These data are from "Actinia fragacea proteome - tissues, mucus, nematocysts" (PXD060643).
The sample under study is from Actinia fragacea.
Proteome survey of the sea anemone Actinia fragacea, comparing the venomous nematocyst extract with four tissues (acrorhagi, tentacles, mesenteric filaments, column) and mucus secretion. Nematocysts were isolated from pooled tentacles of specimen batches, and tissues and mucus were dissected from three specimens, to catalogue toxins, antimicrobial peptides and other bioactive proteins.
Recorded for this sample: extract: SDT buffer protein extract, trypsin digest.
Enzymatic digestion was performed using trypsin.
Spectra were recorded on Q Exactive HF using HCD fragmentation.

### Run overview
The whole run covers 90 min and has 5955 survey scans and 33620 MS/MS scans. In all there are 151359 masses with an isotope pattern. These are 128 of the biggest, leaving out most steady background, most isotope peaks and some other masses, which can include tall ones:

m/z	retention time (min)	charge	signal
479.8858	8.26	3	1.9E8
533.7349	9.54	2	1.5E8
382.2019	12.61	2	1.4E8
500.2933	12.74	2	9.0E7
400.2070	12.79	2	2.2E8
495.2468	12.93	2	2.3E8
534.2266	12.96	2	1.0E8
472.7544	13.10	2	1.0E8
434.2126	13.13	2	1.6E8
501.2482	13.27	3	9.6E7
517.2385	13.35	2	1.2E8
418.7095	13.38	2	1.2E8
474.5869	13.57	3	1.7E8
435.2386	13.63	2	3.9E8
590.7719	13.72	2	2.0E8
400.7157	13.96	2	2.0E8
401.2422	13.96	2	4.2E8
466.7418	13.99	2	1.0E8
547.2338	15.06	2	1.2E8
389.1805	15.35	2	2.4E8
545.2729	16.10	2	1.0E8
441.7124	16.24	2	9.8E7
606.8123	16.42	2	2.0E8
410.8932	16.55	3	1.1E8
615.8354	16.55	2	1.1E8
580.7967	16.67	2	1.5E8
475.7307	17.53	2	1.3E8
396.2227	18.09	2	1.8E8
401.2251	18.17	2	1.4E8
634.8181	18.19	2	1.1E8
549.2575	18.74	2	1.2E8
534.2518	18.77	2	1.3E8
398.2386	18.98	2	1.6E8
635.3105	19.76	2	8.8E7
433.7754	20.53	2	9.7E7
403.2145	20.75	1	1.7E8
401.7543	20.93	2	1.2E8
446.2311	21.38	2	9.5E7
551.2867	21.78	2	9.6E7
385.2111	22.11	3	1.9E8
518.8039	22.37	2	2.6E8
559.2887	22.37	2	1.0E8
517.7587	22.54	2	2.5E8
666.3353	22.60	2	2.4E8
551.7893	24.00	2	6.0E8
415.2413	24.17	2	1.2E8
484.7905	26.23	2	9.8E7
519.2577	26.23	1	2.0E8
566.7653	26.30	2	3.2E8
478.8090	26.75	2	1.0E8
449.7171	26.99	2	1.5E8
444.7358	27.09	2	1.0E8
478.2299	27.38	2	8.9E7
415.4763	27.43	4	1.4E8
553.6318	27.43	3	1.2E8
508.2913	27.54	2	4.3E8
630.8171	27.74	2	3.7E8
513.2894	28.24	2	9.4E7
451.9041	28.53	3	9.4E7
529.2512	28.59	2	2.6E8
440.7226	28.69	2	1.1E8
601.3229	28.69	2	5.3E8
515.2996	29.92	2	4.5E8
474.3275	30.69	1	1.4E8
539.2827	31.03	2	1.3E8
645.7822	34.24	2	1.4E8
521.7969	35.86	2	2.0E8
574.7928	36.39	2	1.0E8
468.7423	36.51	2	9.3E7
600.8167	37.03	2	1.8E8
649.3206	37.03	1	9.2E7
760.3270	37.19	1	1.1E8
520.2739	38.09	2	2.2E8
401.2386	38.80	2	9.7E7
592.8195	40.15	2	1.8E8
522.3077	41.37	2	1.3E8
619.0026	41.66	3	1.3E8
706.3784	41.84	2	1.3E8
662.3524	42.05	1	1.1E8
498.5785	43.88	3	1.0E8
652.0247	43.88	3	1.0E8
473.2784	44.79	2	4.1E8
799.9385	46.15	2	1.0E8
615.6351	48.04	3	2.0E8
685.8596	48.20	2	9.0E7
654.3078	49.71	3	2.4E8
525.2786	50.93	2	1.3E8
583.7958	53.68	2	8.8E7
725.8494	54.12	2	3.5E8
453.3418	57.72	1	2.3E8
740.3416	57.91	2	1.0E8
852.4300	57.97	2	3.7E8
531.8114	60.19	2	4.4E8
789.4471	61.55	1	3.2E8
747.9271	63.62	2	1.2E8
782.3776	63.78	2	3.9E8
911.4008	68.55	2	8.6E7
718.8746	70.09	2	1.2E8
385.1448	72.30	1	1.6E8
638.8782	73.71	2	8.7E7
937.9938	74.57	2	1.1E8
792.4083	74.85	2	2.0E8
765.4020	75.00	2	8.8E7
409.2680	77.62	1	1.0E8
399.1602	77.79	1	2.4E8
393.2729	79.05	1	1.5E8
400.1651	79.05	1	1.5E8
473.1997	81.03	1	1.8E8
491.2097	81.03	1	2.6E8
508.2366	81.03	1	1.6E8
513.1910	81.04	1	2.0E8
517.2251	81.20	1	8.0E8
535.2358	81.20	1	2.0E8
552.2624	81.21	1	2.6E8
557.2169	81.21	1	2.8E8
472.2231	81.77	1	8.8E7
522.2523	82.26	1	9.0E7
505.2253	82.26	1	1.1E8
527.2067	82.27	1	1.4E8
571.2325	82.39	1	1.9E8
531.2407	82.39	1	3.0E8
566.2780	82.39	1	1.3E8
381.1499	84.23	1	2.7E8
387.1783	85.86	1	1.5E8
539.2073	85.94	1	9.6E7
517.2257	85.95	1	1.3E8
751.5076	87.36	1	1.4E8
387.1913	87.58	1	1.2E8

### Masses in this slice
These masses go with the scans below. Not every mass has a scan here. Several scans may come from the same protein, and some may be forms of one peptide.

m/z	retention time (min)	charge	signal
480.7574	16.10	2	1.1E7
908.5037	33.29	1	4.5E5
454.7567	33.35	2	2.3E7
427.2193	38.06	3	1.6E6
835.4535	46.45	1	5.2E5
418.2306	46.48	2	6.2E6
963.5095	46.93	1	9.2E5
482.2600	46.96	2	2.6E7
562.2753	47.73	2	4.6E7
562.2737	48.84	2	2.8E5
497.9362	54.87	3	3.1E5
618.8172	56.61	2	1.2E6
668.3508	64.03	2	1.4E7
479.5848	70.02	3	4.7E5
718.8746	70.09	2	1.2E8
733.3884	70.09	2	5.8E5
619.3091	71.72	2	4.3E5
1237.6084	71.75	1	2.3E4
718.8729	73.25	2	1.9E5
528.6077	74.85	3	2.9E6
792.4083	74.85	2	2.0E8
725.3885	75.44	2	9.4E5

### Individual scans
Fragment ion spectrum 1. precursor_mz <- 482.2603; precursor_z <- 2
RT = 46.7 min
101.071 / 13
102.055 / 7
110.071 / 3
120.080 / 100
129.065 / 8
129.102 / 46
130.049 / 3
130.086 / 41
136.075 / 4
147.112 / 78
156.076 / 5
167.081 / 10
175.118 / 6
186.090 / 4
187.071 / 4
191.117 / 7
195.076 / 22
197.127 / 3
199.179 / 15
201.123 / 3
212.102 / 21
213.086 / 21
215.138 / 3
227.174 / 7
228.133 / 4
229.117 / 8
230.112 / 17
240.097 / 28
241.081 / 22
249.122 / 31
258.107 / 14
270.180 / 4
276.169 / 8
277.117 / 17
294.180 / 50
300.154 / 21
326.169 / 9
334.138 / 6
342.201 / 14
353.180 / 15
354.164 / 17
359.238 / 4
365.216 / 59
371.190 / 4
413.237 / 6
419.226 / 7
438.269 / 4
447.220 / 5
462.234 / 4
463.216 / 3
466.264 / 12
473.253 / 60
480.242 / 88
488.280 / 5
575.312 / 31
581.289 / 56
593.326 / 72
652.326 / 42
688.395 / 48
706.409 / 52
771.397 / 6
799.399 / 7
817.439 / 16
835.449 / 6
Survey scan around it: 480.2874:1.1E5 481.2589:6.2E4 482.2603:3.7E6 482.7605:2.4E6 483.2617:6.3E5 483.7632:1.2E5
Marked peaks: 101.071: a1 | 102.055: immonium E | 120.080: immonium F | 129.102: y1-H2O | 130.086: y1-NH3 | 147.112: y1 | 187.071: internal-DA | 199.179: internal-LL-CO | 201.123: internal-LD-CO | 227.174: internal-LL | 229.117: internal-LD | 230.112: a2 | 240.097: b2-H2O | 241.081: b2-NH3 | 258.107: b2 | 276.169: y2-H2O | 294.180: y2 | 300.154: internal-LDA | 334.138: internal-DAF | 342.201: internal-LLD | 353.180: b3-H2O | 354.164: b3-NH3 | 365.216: y3 | 371.190: b3 | 413.237: internal-LLDA | 447.220: internal-LDAF | 462.234: y4-H2O | 463.216: y4-NH3 | 466.264: b4-H2O | 473.253: parent-H2O^2 | 480.242: y4 | 575.312: y5-H2O | 581.289: b5-H2O | 593.326: y5 | 652.326: b6-H2O | 688.395: y6-H2O | 706.409: y6 | 799.399: b7-H2O | 817.439: y7-H2O | 835.449: y7
Matches:
- QELLDAFK [secure, 99%]
From: Acidic mammalian chitinase-like (LOC116307680, A0A6P8J1N3, Actinia tenebrosa)

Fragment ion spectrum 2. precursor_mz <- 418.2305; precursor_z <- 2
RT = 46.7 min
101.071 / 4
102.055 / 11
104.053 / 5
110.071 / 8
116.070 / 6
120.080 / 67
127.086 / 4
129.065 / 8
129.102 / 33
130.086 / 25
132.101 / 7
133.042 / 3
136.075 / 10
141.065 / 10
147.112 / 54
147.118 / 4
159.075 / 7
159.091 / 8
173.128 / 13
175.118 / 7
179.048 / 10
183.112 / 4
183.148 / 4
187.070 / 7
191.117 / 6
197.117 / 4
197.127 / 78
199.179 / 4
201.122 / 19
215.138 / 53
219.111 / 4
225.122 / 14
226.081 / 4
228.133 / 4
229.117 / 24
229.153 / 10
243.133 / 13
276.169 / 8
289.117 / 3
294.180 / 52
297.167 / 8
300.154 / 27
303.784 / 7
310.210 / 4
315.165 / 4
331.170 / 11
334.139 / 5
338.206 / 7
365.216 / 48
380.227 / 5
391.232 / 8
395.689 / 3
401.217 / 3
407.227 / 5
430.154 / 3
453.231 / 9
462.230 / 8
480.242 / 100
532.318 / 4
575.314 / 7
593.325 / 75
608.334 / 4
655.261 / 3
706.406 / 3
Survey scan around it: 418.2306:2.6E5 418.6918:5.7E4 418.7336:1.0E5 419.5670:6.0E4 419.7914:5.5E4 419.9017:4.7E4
Compared with scan 1, this peptide measures about 128.06 Da lighter. Recurring here: scan 1's y1, y2, y3, y4, y5 and y6. Shifted by that mass: scan 1's b3 to 243.133 (b2 here).
Marked peaks: 102.055: a1 | 120.080: immonium F | 129.102: y1-H2O | 130.086: y1-NH3 | 147.112: y1 | 159.075: internal-DA-CO | 187.070: internal-DA | 191.117: internal-AF-CO | 201.122: internal-LD-CO | 215.138: a2 | 219.111: internal-AF | 225.122: b2-H2O | 229.117: internal-LD | 243.133: b2 | 276.169: y2-H2O | 294.180: y2 | 297.167: y5^2 | 300.154: internal-LDA | 334.139: internal-DAF | 338.206: b3-H2O | 365.216: y3 | 453.231: b4-H2O | 462.230: y4-H2O | 480.242: y4 | 575.314: y5-H2O | 593.325: y5 | 706.406: y6
Matches:
- ELLDAFK [secure, 99%]
From: Acidic mammalian chitinase-like (LOC116307680, A0A6P8J1N3, Actinia tenebrosa)

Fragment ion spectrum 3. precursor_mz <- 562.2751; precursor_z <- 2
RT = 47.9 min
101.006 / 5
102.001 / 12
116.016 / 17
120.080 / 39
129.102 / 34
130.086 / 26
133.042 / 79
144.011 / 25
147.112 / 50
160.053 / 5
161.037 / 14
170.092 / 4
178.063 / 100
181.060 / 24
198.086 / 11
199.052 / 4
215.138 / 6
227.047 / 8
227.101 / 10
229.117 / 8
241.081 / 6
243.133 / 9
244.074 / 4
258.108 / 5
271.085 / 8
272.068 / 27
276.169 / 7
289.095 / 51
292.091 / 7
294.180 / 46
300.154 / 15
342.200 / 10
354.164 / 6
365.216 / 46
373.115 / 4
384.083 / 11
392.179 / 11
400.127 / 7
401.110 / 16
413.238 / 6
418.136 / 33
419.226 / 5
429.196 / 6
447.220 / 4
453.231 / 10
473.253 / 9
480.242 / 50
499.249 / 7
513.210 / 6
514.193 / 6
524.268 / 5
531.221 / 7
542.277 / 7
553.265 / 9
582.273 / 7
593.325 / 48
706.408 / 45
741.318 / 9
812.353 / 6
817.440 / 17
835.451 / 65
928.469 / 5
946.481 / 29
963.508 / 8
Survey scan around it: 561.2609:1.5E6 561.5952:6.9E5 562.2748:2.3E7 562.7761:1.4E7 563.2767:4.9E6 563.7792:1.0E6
Compared with scan 1, this peptide measures about 160.03 Da heavier. Recurring here: scan 1's y1, y2, y3, y4, y5, y6 and y7. Shifted by that mass: that scan's b2 to 418.136 (b3 here), b3 to 531.221 (b4 here).
Marked peaks: 120.080: immonium F | 129.102: y1-H2O | 130.086: y1-NH3 | 133.042: a1 | 147.112: y1 | 215.138: internal-EL-CO | 229.117: internal-LD | 243.133: internal-EL | 258.108: internal-QE | 271.085: b2-H2O | 272.068: b2-NH3 | 276.169: y2-H2O | 289.095: b2 | 294.180: y2 | 300.154: internal-LDA | 342.200: internal-LLD | 365.216: y3 | 400.127: b3-H2O | 401.110: b3-NH3 | 413.238: internal-LLDA | 418.136: b3 | 447.220: internal-LDAF | 473.253: y8-H2O^2 | 480.242: y4 | 513.210: b4-H2O | 514.193: b4-NH3 | 531.221: b4 | 553.265: parent-H2O^2 | 593.325: y5 | 706.408: y6 | 741.318: b6-H2O | 812.353: b7-H2O | 817.440: y7-H2O | 835.451: y7 | 946.481: y8-NH3 | 963.508: y8
Matches:
- C(cam)QELLDAFK [secure, 99%]
From: Acidic mammalian chitinase-like (LOC116307680, A0A6P8J1N3, Actinia tenebrosa)

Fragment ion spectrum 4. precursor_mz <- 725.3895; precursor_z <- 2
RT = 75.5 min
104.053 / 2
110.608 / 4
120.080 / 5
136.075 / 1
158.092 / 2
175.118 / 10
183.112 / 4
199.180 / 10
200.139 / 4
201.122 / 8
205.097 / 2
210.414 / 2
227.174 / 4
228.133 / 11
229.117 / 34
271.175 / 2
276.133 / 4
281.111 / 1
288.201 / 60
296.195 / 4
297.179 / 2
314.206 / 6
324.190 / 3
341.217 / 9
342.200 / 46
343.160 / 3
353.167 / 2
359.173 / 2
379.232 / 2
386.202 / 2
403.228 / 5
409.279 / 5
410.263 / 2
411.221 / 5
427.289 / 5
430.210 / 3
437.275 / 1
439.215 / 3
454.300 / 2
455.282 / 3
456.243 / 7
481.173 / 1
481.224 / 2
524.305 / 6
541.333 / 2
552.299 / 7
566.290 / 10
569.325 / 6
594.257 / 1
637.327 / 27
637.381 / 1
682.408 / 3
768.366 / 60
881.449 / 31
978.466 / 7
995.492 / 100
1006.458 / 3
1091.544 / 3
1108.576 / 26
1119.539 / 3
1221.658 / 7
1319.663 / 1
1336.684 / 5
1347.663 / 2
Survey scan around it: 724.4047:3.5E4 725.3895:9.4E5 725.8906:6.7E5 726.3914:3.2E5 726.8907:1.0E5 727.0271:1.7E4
Marked peaks: 104.053: immonium M | 136.075: immonium Y | 158.092: y1-NH3 | 175.118: y1 | 199.180: internal-LI-CO | 200.139: internal-IN-CO | 201.122: a2 | 227.174: internal-LI | 228.133: internal-IN | 229.117: b2 | 271.175: y2-NH3 | 288.201: y2 | 314.206: a3 | 324.190: b3-H2O | 341.217: internal-LIN | 342.200: b3 | 359.173: internal-NLM | 386.202: y3-NH3 | 403.228: y3 | 427.289: a4 | 430.210: internal-NLMA | 437.275: b4-H2O | 454.300: internal-LINL | 455.282: b4 | 456.243: internal-DLIN | 481.173: internal-MAYD | 541.333: a5 | 552.299: b5-NH3 | 566.290: y4 | 569.325: b5 | 637.327: y5 | 682.408: b6 | 768.366: y6 | 881.449: y7 | 978.466: y8-NH3 | 995.492: y8 | 1091.544: y9-NH3 | 1108.576: y9 | 1221.658: y10 | 1319.663: y11-NH3 | 1336.684: y11
Matches:
- LDLINLMAYDLR [secure, 99%]
From: Acidic mammalian chitinase-like (LOC116307680, A0A6P8J1N3, Actinia tenebrosa)

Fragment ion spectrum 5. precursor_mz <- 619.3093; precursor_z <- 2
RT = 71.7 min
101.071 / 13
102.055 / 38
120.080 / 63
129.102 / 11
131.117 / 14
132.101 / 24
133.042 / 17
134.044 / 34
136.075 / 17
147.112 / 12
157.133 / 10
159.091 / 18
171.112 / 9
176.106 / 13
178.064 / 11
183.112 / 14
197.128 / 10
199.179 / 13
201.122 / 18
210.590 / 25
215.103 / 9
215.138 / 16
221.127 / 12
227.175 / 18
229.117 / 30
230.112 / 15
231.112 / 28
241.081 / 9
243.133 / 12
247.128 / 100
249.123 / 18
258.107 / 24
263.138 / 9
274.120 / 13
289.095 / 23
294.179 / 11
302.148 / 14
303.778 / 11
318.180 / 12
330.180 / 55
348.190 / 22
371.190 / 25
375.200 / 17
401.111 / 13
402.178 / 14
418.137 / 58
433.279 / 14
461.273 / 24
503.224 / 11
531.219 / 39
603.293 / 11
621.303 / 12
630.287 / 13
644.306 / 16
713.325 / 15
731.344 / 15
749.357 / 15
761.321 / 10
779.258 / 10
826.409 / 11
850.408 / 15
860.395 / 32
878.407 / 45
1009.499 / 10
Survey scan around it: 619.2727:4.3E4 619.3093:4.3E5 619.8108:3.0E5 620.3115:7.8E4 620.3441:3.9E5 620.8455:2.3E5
Marked peaks: 101.071: immonium Q | 102.055: immonium E | 120.080: immonium F | 133.042: immonium C(cam) | 134.044: y1 | 183.112: internal-TV-H2O | 199.179: internal-LL-CO | 201.122: internal-TV | 215.138: internal-EL-CO | 221.127: a2 | 227.175: internal-LL | 229.117: y2-H2O | 230.112: internal-QE-CO | 231.112: b2-H2O | 243.133: internal-EL | 247.128: y2 | 249.123: b2 | 258.107: internal-QE | 274.120: internal-LC(cam) | 289.095: internal-C(cam)Q | 330.180: b3-H2O | 348.190: b3 | 371.190: internal-QEL | 402.178: internal-LC(cam)Q | 418.137: internal-C(cam)QE | 433.279: a4 | 461.273: b4 | 531.219: internal-LC(cam)QE | 603.293: b5-H2O | 621.303: b5 | 731.344: b6-H2O | 749.357: b6 | 850.408: a7 | 860.395: b7-H2O | 878.407: b7
Matches:
- FTVLC(cam)QELLD [secure, 99%]
From: Acidic mammalian chitinase-like (LOC116307680, A0A6P8J1N3, Actinia tenebrosa)

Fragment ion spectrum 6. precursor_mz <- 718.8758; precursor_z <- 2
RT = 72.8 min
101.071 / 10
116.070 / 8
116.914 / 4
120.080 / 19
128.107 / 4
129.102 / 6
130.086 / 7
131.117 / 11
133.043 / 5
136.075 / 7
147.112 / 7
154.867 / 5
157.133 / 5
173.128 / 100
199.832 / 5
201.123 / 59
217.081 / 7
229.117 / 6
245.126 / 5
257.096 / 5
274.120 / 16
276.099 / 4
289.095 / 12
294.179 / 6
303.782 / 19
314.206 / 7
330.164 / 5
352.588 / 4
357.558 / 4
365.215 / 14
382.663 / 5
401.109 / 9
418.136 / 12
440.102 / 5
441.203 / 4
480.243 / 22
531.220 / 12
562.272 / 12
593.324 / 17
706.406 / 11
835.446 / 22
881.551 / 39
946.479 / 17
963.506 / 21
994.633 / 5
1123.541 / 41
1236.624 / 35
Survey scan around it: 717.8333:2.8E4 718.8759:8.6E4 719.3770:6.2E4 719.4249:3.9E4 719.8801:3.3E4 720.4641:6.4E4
Against scan 3, the neutral mass is about 313.20 Da heavier. Shared peaks include that scan's y1, y2, y3, y4, y5, y6, y7 and y8.
Marked peaks: 101.071: immonium Q | 120.080: immonium F | 129.102: y1-H2O | 130.086: y1-NH3 | 133.043: immonium C(cam) | 147.112: y1 | 173.128: a2 | 201.123: b2 | 229.117: internal-LD | 274.120: internal-LC(cam) | 289.095: internal-C(cam)Q | 294.179: y2 | 314.206: b3 | 365.215: y3 | 418.136: internal-C(cam)QE | 480.243: y4 | 531.220: internal-LC(cam)QE | 562.272: y9^2 | 593.324: y5 | 706.406: y6 | 835.446: y7 | 946.479: y8-NH3 | 963.506: y8 | 1123.541: y9 | 1236.624: y10
Matches:
- TVLC(cam)QELLDAFK [secure, 99%]
From: Acidic mammalian chitinase-like (LOC116307680, A0A6P8J1N3, Actinia tenebrosa)

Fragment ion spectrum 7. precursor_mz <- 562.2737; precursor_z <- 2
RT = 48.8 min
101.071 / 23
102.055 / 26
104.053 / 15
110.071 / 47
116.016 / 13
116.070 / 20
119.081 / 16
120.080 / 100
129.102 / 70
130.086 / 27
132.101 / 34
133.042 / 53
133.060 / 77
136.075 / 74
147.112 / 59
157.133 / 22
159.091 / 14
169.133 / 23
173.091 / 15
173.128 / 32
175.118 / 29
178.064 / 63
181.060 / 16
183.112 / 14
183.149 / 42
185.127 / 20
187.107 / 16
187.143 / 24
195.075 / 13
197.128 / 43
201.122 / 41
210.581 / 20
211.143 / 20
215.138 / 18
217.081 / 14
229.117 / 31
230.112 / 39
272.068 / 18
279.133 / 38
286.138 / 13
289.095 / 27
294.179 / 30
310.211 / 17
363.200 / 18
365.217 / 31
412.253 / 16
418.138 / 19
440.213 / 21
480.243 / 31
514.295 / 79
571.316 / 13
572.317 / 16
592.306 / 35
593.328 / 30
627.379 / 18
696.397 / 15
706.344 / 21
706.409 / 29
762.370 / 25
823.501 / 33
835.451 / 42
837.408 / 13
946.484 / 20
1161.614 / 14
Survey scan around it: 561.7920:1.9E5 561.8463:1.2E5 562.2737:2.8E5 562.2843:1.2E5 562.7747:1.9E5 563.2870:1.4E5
The same precursor as scan 3. Shared peaks include scan 3's b3, y1, y2, y3, y4, y5, y6 and y7.
Marked peaks: 101.071: immonium Q | 102.055: immonium E | 120.080: immonium F | 129.102: y1-H2O | 130.086: y1-NH3 | 133.042: a1 | 147.112: y1 | 272.068: b2-NH3 | 289.095: b2 | 294.179: y2 | 365.217: y3 | 418.138: b3 | 480.243: y4 | 593.328: y5 | 706.409: y6 | 835.451: y7 | 946.484: y8-NH3
Matches:
- C(cam)QELLDAFK [secure, 99%]
From: Acidic mammalian chitinase-like (LOC116307680, A0A6P8J1N3, Actinia tenebrosa)

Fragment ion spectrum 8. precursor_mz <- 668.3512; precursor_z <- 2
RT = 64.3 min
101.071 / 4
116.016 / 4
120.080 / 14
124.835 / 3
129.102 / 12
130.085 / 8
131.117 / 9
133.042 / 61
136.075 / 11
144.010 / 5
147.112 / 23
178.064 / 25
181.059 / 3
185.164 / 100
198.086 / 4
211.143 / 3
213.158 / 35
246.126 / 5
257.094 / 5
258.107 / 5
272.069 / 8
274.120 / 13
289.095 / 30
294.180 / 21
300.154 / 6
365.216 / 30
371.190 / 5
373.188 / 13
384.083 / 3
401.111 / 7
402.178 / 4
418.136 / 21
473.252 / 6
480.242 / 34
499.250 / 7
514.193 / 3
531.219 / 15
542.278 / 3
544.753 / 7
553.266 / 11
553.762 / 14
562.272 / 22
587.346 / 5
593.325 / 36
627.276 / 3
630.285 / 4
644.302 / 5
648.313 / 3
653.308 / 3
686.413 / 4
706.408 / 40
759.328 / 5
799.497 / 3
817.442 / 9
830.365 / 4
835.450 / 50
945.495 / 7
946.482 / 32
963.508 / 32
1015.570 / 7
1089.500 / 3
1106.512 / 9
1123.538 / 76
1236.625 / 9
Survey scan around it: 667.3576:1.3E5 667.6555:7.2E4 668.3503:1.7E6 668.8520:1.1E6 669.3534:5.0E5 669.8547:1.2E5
Relative to scan 6, the neutral mass is about 101.05 Da lighter. Shared peaks include scan 6's y4, y5, y6, y7, y8, y9, y9^2 and y10. Moved by the same mass: scan 6's b3 to 213.158 (b2 here).
Marked peaks: 101.071: immonium Q | 120.080: immonium F | 129.102: y1-H2O | 130.085: y1-NH3 | 133.042: immonium C(cam) | 147.112: y1 | 185.164: a2 | 213.158: b2 | 246.126: internal-LC(cam)-CO | 258.107: internal-QE | 274.120: internal-LC(cam) | 289.095: internal-C(cam)Q | 294.180: y2 | 300.154: internal-LDA | 365.216: y3 | 371.190: internal-QEL | 373.188: b3 | 402.178: internal-LC(cam)Q | 418.136: internal-C(cam)QE | 473.252: y8-H2O^2 | 480.242: y4 | 531.219: internal-LC(cam)QE | 553.266: y9-H2O^2 | 553.762: y9-NH3^2 | 562.272: y9^2 | 593.325: y5 | 630.285: b5 | 706.408: y6 | 817.442: y7-H2O | 835.450: y7 | 945.495: y8-H2O | 946.482: y8-NH3 | 963.508: y8 | 1106.512: y9-NH3 | 1123.538: y9 | 1236.625: y10
Matches:
- VLC(cam)QELLDAFK [secure, 99%]
From: Acidic mammalian chitinase-like (LOC116307680, A0A6P8J1N3, Actinia tenebrosa)

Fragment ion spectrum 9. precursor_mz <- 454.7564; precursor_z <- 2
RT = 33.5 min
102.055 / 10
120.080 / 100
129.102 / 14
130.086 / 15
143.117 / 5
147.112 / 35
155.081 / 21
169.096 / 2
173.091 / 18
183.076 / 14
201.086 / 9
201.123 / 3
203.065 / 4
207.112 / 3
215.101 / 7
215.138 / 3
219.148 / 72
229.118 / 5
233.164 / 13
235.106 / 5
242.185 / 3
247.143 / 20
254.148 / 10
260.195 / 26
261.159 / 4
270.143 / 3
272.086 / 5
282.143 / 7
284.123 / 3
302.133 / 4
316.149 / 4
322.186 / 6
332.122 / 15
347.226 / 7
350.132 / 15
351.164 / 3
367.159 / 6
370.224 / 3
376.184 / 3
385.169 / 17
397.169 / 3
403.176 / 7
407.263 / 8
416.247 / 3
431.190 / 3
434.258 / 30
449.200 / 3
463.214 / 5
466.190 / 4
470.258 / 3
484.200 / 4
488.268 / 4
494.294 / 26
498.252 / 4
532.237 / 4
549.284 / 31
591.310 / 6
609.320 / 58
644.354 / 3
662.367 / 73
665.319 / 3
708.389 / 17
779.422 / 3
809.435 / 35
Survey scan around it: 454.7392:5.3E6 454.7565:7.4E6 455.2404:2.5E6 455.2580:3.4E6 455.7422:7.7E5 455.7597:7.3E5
Marked peaks: 120.080: immonium F | 129.102: y1-H2O | 130.086: y1-NH3 | 147.112: y1 | 201.123: internal-SI | 203.065: internal-DS | 219.148: a2 | 229.118: internal-ID | 233.164: internal-FI-CO | 242.185: y2-H2O | 247.143: b2 | 260.195: y2 | 261.159: internal-FI | 316.149: internal-IDS | 347.226: y3 | 376.184: internal-FID | 416.247: y4-H2O | 434.258: y4 | 463.214: internal-FIDS | 549.284: y5 | 644.354: y6-H2O | 662.367: y6 | 809.435: y7
Matches:
- VFIDSSIK [secure, 99%]
From: Acidic mammalian chitinase-like (LOC116307680, A0A6P8J1N3, Actinia tenebrosa)

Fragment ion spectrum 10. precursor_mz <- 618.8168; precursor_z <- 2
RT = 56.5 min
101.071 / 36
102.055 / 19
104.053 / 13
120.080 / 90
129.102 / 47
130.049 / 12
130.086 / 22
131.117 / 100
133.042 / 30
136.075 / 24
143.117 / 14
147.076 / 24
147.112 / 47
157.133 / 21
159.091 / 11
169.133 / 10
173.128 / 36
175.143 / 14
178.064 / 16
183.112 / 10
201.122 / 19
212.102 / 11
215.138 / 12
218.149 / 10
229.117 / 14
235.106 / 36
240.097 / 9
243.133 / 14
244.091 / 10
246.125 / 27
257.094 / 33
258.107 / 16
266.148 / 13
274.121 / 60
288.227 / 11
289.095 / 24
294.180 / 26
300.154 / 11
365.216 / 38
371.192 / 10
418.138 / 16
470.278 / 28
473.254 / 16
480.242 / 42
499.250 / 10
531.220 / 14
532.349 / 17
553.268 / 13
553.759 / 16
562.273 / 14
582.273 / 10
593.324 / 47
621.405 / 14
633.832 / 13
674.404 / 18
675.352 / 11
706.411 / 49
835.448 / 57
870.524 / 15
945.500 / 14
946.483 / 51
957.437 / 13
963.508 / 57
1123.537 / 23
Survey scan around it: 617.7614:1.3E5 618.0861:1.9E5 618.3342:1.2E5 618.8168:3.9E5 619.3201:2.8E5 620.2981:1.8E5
Against scan 8, this peptide measures about 99.07 Da lighter. Shared peaks include scan 8's y3, y4, y5, y6, y7, y8, y9 and y9^2. Moved by the same mass: scan 8's b3 to 274.121 (b2 here), b5 to 531.220 (b4 here).
Marked peaks: 101.071: immonium Q | 102.055: immonium E | 120.080: immonium F | 129.102: y1-H2O | 130.086: y1-NH3 | 133.042: immonium C(cam) | 147.112: y1 | 201.122: internal-LD-CO | 215.138: internal-EL-CO | 229.117: internal-LD | 240.097: internal-QE-H2O | 243.133: internal-EL | 246.125: a2 | 258.107: internal-QE | 274.121: b2 | 289.095: internal-C(cam)Q | 294.180: y2 | 300.154: internal-LDA | 365.216: y3 | 371.192: internal-QEL | 418.138: internal-C(cam)QE | 473.254: y8-H2O^2 | 480.242: y4 | 531.220: b4 | 553.268: y9-H2O^2 | 553.759: y9-NH3^2 | 562.273: y9^2 | 593.324: y5 | 706.411: y6 | 835.448: y7 | 945.500: y8-H2O | 946.483: y8-NH3 | 963.508: y8 | 1123.537: y9
Matches:
- LC(cam)QELLDAFK [secure, 99%]
From: Acidic mammalian chitinase-like (LOC116307680, A0A6P8J1N3, Actinia tenebrosa)

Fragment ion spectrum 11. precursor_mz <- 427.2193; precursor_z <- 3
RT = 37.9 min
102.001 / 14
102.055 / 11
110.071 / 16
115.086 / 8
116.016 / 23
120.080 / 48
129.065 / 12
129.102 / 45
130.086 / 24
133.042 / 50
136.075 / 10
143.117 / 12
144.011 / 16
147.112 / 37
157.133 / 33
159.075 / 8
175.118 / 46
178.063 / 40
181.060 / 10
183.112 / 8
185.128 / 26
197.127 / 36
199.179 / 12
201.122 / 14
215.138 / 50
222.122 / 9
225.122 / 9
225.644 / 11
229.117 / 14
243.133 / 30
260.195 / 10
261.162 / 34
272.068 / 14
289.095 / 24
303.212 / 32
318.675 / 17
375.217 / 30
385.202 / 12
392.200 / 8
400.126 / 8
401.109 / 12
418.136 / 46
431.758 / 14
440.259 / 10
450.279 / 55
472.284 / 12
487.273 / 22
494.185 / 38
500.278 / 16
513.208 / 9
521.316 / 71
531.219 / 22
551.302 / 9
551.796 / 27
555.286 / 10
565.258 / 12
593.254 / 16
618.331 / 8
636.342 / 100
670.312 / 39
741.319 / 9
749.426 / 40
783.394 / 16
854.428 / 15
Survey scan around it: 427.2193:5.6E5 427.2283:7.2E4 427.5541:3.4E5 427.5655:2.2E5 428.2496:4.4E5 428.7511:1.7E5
Against scan 3, this peptide measures about 156.10 Da heavier. Recurring here: scan 3's b2, b3 and b4. Shifted by that mass: scan 3's y1 to 303.212 (y2 here), y2 to 450.279 (y3 here), y3 to 521.316 (y4 here), y4 to 636.342 (y5 here), y5 to 749.426 (y6 here).
Marked peaks: 102.055: immonium E | 120.080: immonium F | 133.042: a1 | 175.118: y1 | 201.122: internal-LD-CO | 215.138: internal-EL-CO | 225.122: internal-EL-H2O | 225.644: y3^2 | 229.117: internal-LD | 243.133: internal-EL | 261.162: y4^2 | 272.068: b2-NH3 | 289.095: b2 | 303.212: y2 | 318.675: y5^2 | 375.217: y6^2 | 400.126: b3-H2O | 401.109: b3-NH3 | 418.136: b3 | 431.758: y7^2 | 450.279: y3 | 487.273: y8-H2O^2 | 513.208: b4-H2O | 521.316: y4 | 531.219: b4 | 551.302: y9-H2O^2 | 551.796: y9-NH3^2 | 618.331: y5-H2O | 636.342: y5 | 741.319: b6-H2O | 749.426: y6
Matches:
- C(cam)QELLDAFKR [secure, 99%]
From: Acidic mammalian chitinase-like (LOC116307680, A0A6P8J1N3, Actinia tenebrosa)

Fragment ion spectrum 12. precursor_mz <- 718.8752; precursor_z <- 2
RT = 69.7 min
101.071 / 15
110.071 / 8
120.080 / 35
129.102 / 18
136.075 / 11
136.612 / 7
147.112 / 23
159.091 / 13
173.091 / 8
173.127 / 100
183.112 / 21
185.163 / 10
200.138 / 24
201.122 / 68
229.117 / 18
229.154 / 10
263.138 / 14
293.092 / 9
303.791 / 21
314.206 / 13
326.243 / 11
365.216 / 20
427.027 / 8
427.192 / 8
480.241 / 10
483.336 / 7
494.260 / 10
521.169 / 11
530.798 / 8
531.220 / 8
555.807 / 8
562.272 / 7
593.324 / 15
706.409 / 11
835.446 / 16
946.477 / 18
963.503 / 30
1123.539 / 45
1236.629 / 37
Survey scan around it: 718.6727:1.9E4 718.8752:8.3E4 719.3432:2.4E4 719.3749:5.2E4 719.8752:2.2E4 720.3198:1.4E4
The same precursor as scan 6, but 3 min earlier. Recurring here: scan 6's y4, y5, y6, y7, y8, y9, y9^2 and y10.
Marked peaks: 101.071: immonium Q | 120.080: immonium F | 129.102: y1-H2O | 147.112: y1 | 173.127: a2 | 183.112: b2-H2O | 201.122: b2 | 229.117: internal-LD | 314.206: b3 | 365.216: y3 | 480.241: y4 | 531.220: internal-LC(cam)QE | 562.272: y9^2 | 593.324: y5 | 706.409: y6 | 835.446: y7 | 946.477: y8-NH3 | 963.503: y8 | 1123.539: y9 | 1236.629: y10
Matches:
- TVLC(cam)QELLDAFK [secure, 99%]
From: Acidic mammalian chitinase-like (LOC116307680, A0A6P8J1N3, Actinia tenebrosa)

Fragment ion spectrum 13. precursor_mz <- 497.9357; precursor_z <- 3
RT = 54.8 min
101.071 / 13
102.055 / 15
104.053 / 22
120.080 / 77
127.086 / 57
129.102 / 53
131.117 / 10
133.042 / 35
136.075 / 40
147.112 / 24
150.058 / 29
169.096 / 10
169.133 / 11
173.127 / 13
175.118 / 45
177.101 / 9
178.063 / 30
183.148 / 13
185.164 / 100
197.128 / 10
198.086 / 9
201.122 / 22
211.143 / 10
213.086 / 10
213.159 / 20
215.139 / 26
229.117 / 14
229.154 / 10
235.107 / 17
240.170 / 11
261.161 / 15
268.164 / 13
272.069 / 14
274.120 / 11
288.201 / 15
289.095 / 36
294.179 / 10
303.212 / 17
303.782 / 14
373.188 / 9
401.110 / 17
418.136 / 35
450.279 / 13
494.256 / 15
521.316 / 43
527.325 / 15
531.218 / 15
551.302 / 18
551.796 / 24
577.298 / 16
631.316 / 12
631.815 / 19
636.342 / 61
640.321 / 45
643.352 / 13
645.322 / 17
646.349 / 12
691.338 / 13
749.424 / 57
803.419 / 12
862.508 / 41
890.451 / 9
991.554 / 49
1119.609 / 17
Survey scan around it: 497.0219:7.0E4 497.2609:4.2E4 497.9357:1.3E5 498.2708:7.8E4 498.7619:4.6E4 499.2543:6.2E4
Compared with scan 8, the neutral mass is about 156.10 Da heavier. Recurring here: scan 8's b2 and b3. Shifted by that mass: that scan's y1 to 303.212 (y2 here), y2 to 450.279 (y3 here), y3 to 521.316 (y4 here), y4 to 636.342 (y5 here), y5 to 749.424 (y6 here).
Marked peaks: 101.071: immonium Q | 102.055: immonium E | 120.080: immonium F | 133.042: immonium C(cam) | 175.118: y1 | 185.164: a2 | 201.122: internal-LD-CO | 213.159: b2 | 229.117: internal-LD | 261.161: y4^2 | 274.120: internal-LC(cam) | 289.095: internal-C(cam)Q | 303.212: y2 | 373.188: b3 | 418.136: internal-C(cam)QE | 450.279: y3 | 521.316: y4 | 531.218: internal-LC(cam)QE | 551.302: y9-H2O^2 | 551.796: y9-NH3^2 | 631.316: y10-H2O^2 | 631.815: y10-NH3^2 | 636.342: y5 | 640.321: y10^2 | 749.424: y6 | 862.508: y7 | 991.554: y8 | 1119.609: y9
Matches:
- VLC(cam)QELLDAFKR [secure, 99%]
From: Acidic mammalian chitinase-like (LOC116307680, A0A6P8J1N3, Actinia tenebrosa)

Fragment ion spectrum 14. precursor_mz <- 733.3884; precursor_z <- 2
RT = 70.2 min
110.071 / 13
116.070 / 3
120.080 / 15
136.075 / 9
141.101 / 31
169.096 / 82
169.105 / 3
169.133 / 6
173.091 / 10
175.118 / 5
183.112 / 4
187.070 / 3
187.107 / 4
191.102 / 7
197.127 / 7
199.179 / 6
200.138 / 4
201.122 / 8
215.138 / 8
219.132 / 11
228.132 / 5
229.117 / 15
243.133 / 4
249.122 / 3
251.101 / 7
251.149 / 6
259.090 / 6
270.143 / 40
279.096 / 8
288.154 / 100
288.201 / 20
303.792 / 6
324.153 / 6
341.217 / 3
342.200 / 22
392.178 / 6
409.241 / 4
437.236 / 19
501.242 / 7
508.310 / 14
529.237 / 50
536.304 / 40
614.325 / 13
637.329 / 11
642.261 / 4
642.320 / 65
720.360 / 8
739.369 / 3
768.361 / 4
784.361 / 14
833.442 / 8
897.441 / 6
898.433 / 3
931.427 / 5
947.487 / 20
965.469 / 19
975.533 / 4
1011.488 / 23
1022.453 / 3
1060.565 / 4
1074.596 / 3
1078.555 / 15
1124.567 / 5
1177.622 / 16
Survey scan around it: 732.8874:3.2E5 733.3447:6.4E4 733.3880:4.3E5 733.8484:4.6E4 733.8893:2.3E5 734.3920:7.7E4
Relative to scan 4, the neutral mass is about 16.00 Da heavier. Shared peaks include scan 4's b2, b3, y1, y2 and y5. Shifted by that mass: scan 4's y6 to 784.361, y7 to 897.441, y8 to 1011.488, y9 to 1124.567.
Marked peaks: 136.075: immonium Y | 175.118: y1 | 201.122: a2 | 229.117: b2 | 288.201: y2 | 342.200: b3 | 637.329: y5 | 720.360: y6-CH4SO | 784.361: y6 | 833.442: y7-CH4SO | 897.441: y7 | 947.487: y8-CH4SO | 1011.488: y8 | 1060.565: y9-CH4SO | 1124.567: y9
Matches:
- LDLINLM(ox)AYDLR [secure, 99%]
From: Acidic mammalian chitinase-like (LOC116307680, A0A6P8J1N3, Actinia tenebrosa)

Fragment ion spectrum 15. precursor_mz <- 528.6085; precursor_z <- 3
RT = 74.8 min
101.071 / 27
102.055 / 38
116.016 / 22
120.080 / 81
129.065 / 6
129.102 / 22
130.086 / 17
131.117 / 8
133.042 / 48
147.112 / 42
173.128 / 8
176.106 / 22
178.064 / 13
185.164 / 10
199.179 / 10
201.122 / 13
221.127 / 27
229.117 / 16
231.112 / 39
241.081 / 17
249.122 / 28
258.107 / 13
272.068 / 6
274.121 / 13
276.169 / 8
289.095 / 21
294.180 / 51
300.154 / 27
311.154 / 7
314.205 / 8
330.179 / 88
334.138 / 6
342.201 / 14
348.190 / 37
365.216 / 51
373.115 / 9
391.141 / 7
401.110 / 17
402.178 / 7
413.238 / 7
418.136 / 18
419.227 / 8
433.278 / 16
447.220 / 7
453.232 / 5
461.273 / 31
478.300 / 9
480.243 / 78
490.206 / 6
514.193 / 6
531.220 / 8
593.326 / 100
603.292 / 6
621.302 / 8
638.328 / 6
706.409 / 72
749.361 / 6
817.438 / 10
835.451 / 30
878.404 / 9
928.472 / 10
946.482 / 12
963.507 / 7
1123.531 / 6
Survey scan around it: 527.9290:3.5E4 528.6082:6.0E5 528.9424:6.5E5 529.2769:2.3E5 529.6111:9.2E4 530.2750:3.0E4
Relative to scan 6, the neutral mass is about 147.07 Da heavier. Recurring here: that scan's y2, y3, y4, y5, y6, y7, y8 and y9. Shifted by that mass: scan 6's b2 to 348.190 (b3 here), b3 to 461.273 (b4 here).
Marked peaks: 101.071: immonium Q | 102.055: immonium E | 120.080: immonium F | 129.102: y1-H2O | 130.086: y1-NH3 | 133.042: immonium C(cam) | 147.112: y1 | 173.128: internal-TV-CO | 201.122: internal-TV | 221.127: a2 | 229.117: internal-LD | 231.112: b2-H2O | 249.122: b2 | 258.107: internal-QE | 274.121: internal-LC(cam) | 276.169: y2-H2O | 289.095: internal-C(cam)Q | 294.180: y2 | 300.154: internal-LDA | 314.205: internal-TVL | 330.179: b3-H2O | 334.138: internal-DAF | 342.201: internal-LLD | 348.190: b3 | 365.216: y3 | 402.178: internal-LC(cam)Q | 413.238: internal-LLDA | 418.136: internal-C(cam)QE | 433.278: a4 | 447.220: internal-LDAF | 461.273: b4 | 480.243: y4 | 531.220: internal-LC(cam)QE | 593.326: y5 | 603.292: b5-H2O | 621.302: b5 | 706.409: y6 | 749.361: b6 | 817.438: y7-H2O | 835.451: y7 | 878.404: b7 | 946.482: y8-NH3 | 963.507: y8 | 1123.531: y9
Matches:
- FTVLC(cam)QELLDAFK [secure, 99%]
From: Acidic mammalian chitinase-like (LOC116307680, A0A6P8J1N3, Actinia tenebrosa)

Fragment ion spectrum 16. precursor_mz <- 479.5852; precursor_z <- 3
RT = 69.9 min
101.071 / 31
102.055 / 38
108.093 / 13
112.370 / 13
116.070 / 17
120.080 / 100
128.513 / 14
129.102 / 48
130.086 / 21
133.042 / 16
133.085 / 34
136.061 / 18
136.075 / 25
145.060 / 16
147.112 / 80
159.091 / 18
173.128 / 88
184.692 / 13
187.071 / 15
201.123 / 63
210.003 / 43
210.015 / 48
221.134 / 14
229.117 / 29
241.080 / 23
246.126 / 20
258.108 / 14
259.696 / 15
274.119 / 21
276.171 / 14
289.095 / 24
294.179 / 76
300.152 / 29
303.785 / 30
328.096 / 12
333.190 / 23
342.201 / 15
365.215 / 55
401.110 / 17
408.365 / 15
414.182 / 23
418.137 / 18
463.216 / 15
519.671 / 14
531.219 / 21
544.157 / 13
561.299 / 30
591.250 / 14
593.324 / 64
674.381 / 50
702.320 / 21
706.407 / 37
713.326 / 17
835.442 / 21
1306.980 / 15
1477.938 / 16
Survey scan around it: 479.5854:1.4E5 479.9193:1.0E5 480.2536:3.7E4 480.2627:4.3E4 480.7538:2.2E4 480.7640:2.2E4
The same neutral mass as scan 12, at another charge and at about the same time. The peaks in common include scan 12's b2, y1, y3, y5, y6 and y7.
Marked peaks: 101.071: immonium Q | 102.055: immonium E | 120.080: immonium F | 129.102: y1-H2O | 130.086: y1-NH3 | 133.042: immonium C(cam) | 147.112: y1 | 173.128: a2 | 201.123: b2 | 276.171: y2-H2O | 294.179: y2 | 300.152: internal-LDA | 342.201: internal-LLD | 365.215: y3 | 418.137: internal-C(cam)QE | 463.216: y4-NH3 | 531.219: internal-LC(cam)QE | 593.324: y5 | 706.407: y6 | 713.326: b6-H2O | 835.442: y7
Matches:
- TVLC(cam)QELLDAFK [secure, 99%]
From: Acidic mammalian chitinase-like (LOC116307680, A0A6P8J1N3, Actinia tenebrosa)

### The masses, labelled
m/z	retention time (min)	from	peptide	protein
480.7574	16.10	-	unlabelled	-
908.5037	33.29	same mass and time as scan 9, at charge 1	VFIDSSIK	Acidic mammalian chitinase-like (A0A6P8J1N3)
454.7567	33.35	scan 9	VFIDSSIK	Acidic mammalian chitinase-like (A0A6P8J1N3)
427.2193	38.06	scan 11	C(cam)QELLDAFKR	Acidic mammalian chitinase-like (A0A6P8J1N3)
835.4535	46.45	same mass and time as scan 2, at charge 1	ELLDAFK	Acidic mammalian chitinase-like (A0A6P8J1N3)
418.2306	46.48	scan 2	ELLDAFK	Acidic mammalian chitinase-like (A0A6P8J1N3)
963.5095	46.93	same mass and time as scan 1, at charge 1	QELLDAFK	Acidic mammalian chitinase-like (A0A6P8J1N3)
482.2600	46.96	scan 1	QELLDAFK	Acidic mammalian chitinase-like (A0A6P8J1N3)
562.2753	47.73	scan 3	C(cam)QELLDAFK	Acidic mammalian chitinase-like (A0A6P8J1N3)
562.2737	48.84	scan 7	C(cam)QELLDAFK	Acidic mammalian chitinase-like (A0A6P8J1N3)
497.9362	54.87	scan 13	VLC(cam)QELLDAFKR	Acidic mammalian chitinase-like (A0A6P8J1N3)
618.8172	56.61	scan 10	LC(cam)QELLDAFK	Acidic mammalian chitinase-like (A0A6P8J1N3)
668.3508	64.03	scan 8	VLC(cam)QELLDAFK	Acidic mammalian chitinase-like (A0A6P8J1N3)
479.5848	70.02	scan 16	TVLC(cam)QELLDAFK	Acidic mammalian chitinase-like (A0A6P8J1N3)
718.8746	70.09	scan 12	TVLC(cam)QELLDAFK	Acidic mammalian chitinase-like (A0A6P8J1N3)
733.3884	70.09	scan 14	LDLINLM(ox)AYDLR	Acidic mammalian chitinase-like (A0A6P8J1N3)
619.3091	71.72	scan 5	FTVLC(cam)QELLD	Acidic mammalian chitinase-like (A0A6P8J1N3)
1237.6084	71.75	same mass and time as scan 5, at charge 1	FTVLC(cam)QELLD	Acidic mammalian chitinase-like (A0A6P8J1N3)
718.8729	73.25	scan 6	TVLC(cam)QELLDAFK	Acidic mammalian chitinase-like (A0A6P8J1N3)
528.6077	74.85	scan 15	FTVLC(cam)QELLDAFK	Acidic mammalian chitinase-like (A0A6P8J1N3)
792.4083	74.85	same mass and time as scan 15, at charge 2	FTVLC(cam)QELLDAFK	Acidic mammalian chitinase-like (A0A6P8J1N3)
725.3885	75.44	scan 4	LDLINLMAYDLR	Acidic mammalian chitinase-like (A0A6P8J1N3)

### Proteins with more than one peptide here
- Scans 1, 2, 3, 4, 5, 6, 7, 8, 9, 10, 11, 12, 13, 14, 15 and 16: 12 peptides of Acidic mammalian chitinase-like (LOC116307680, A0A6P8J1N3, Actinia tenebrosa). These scans cover residues 118-125, 158-171 and 207-218 of its 453 residues.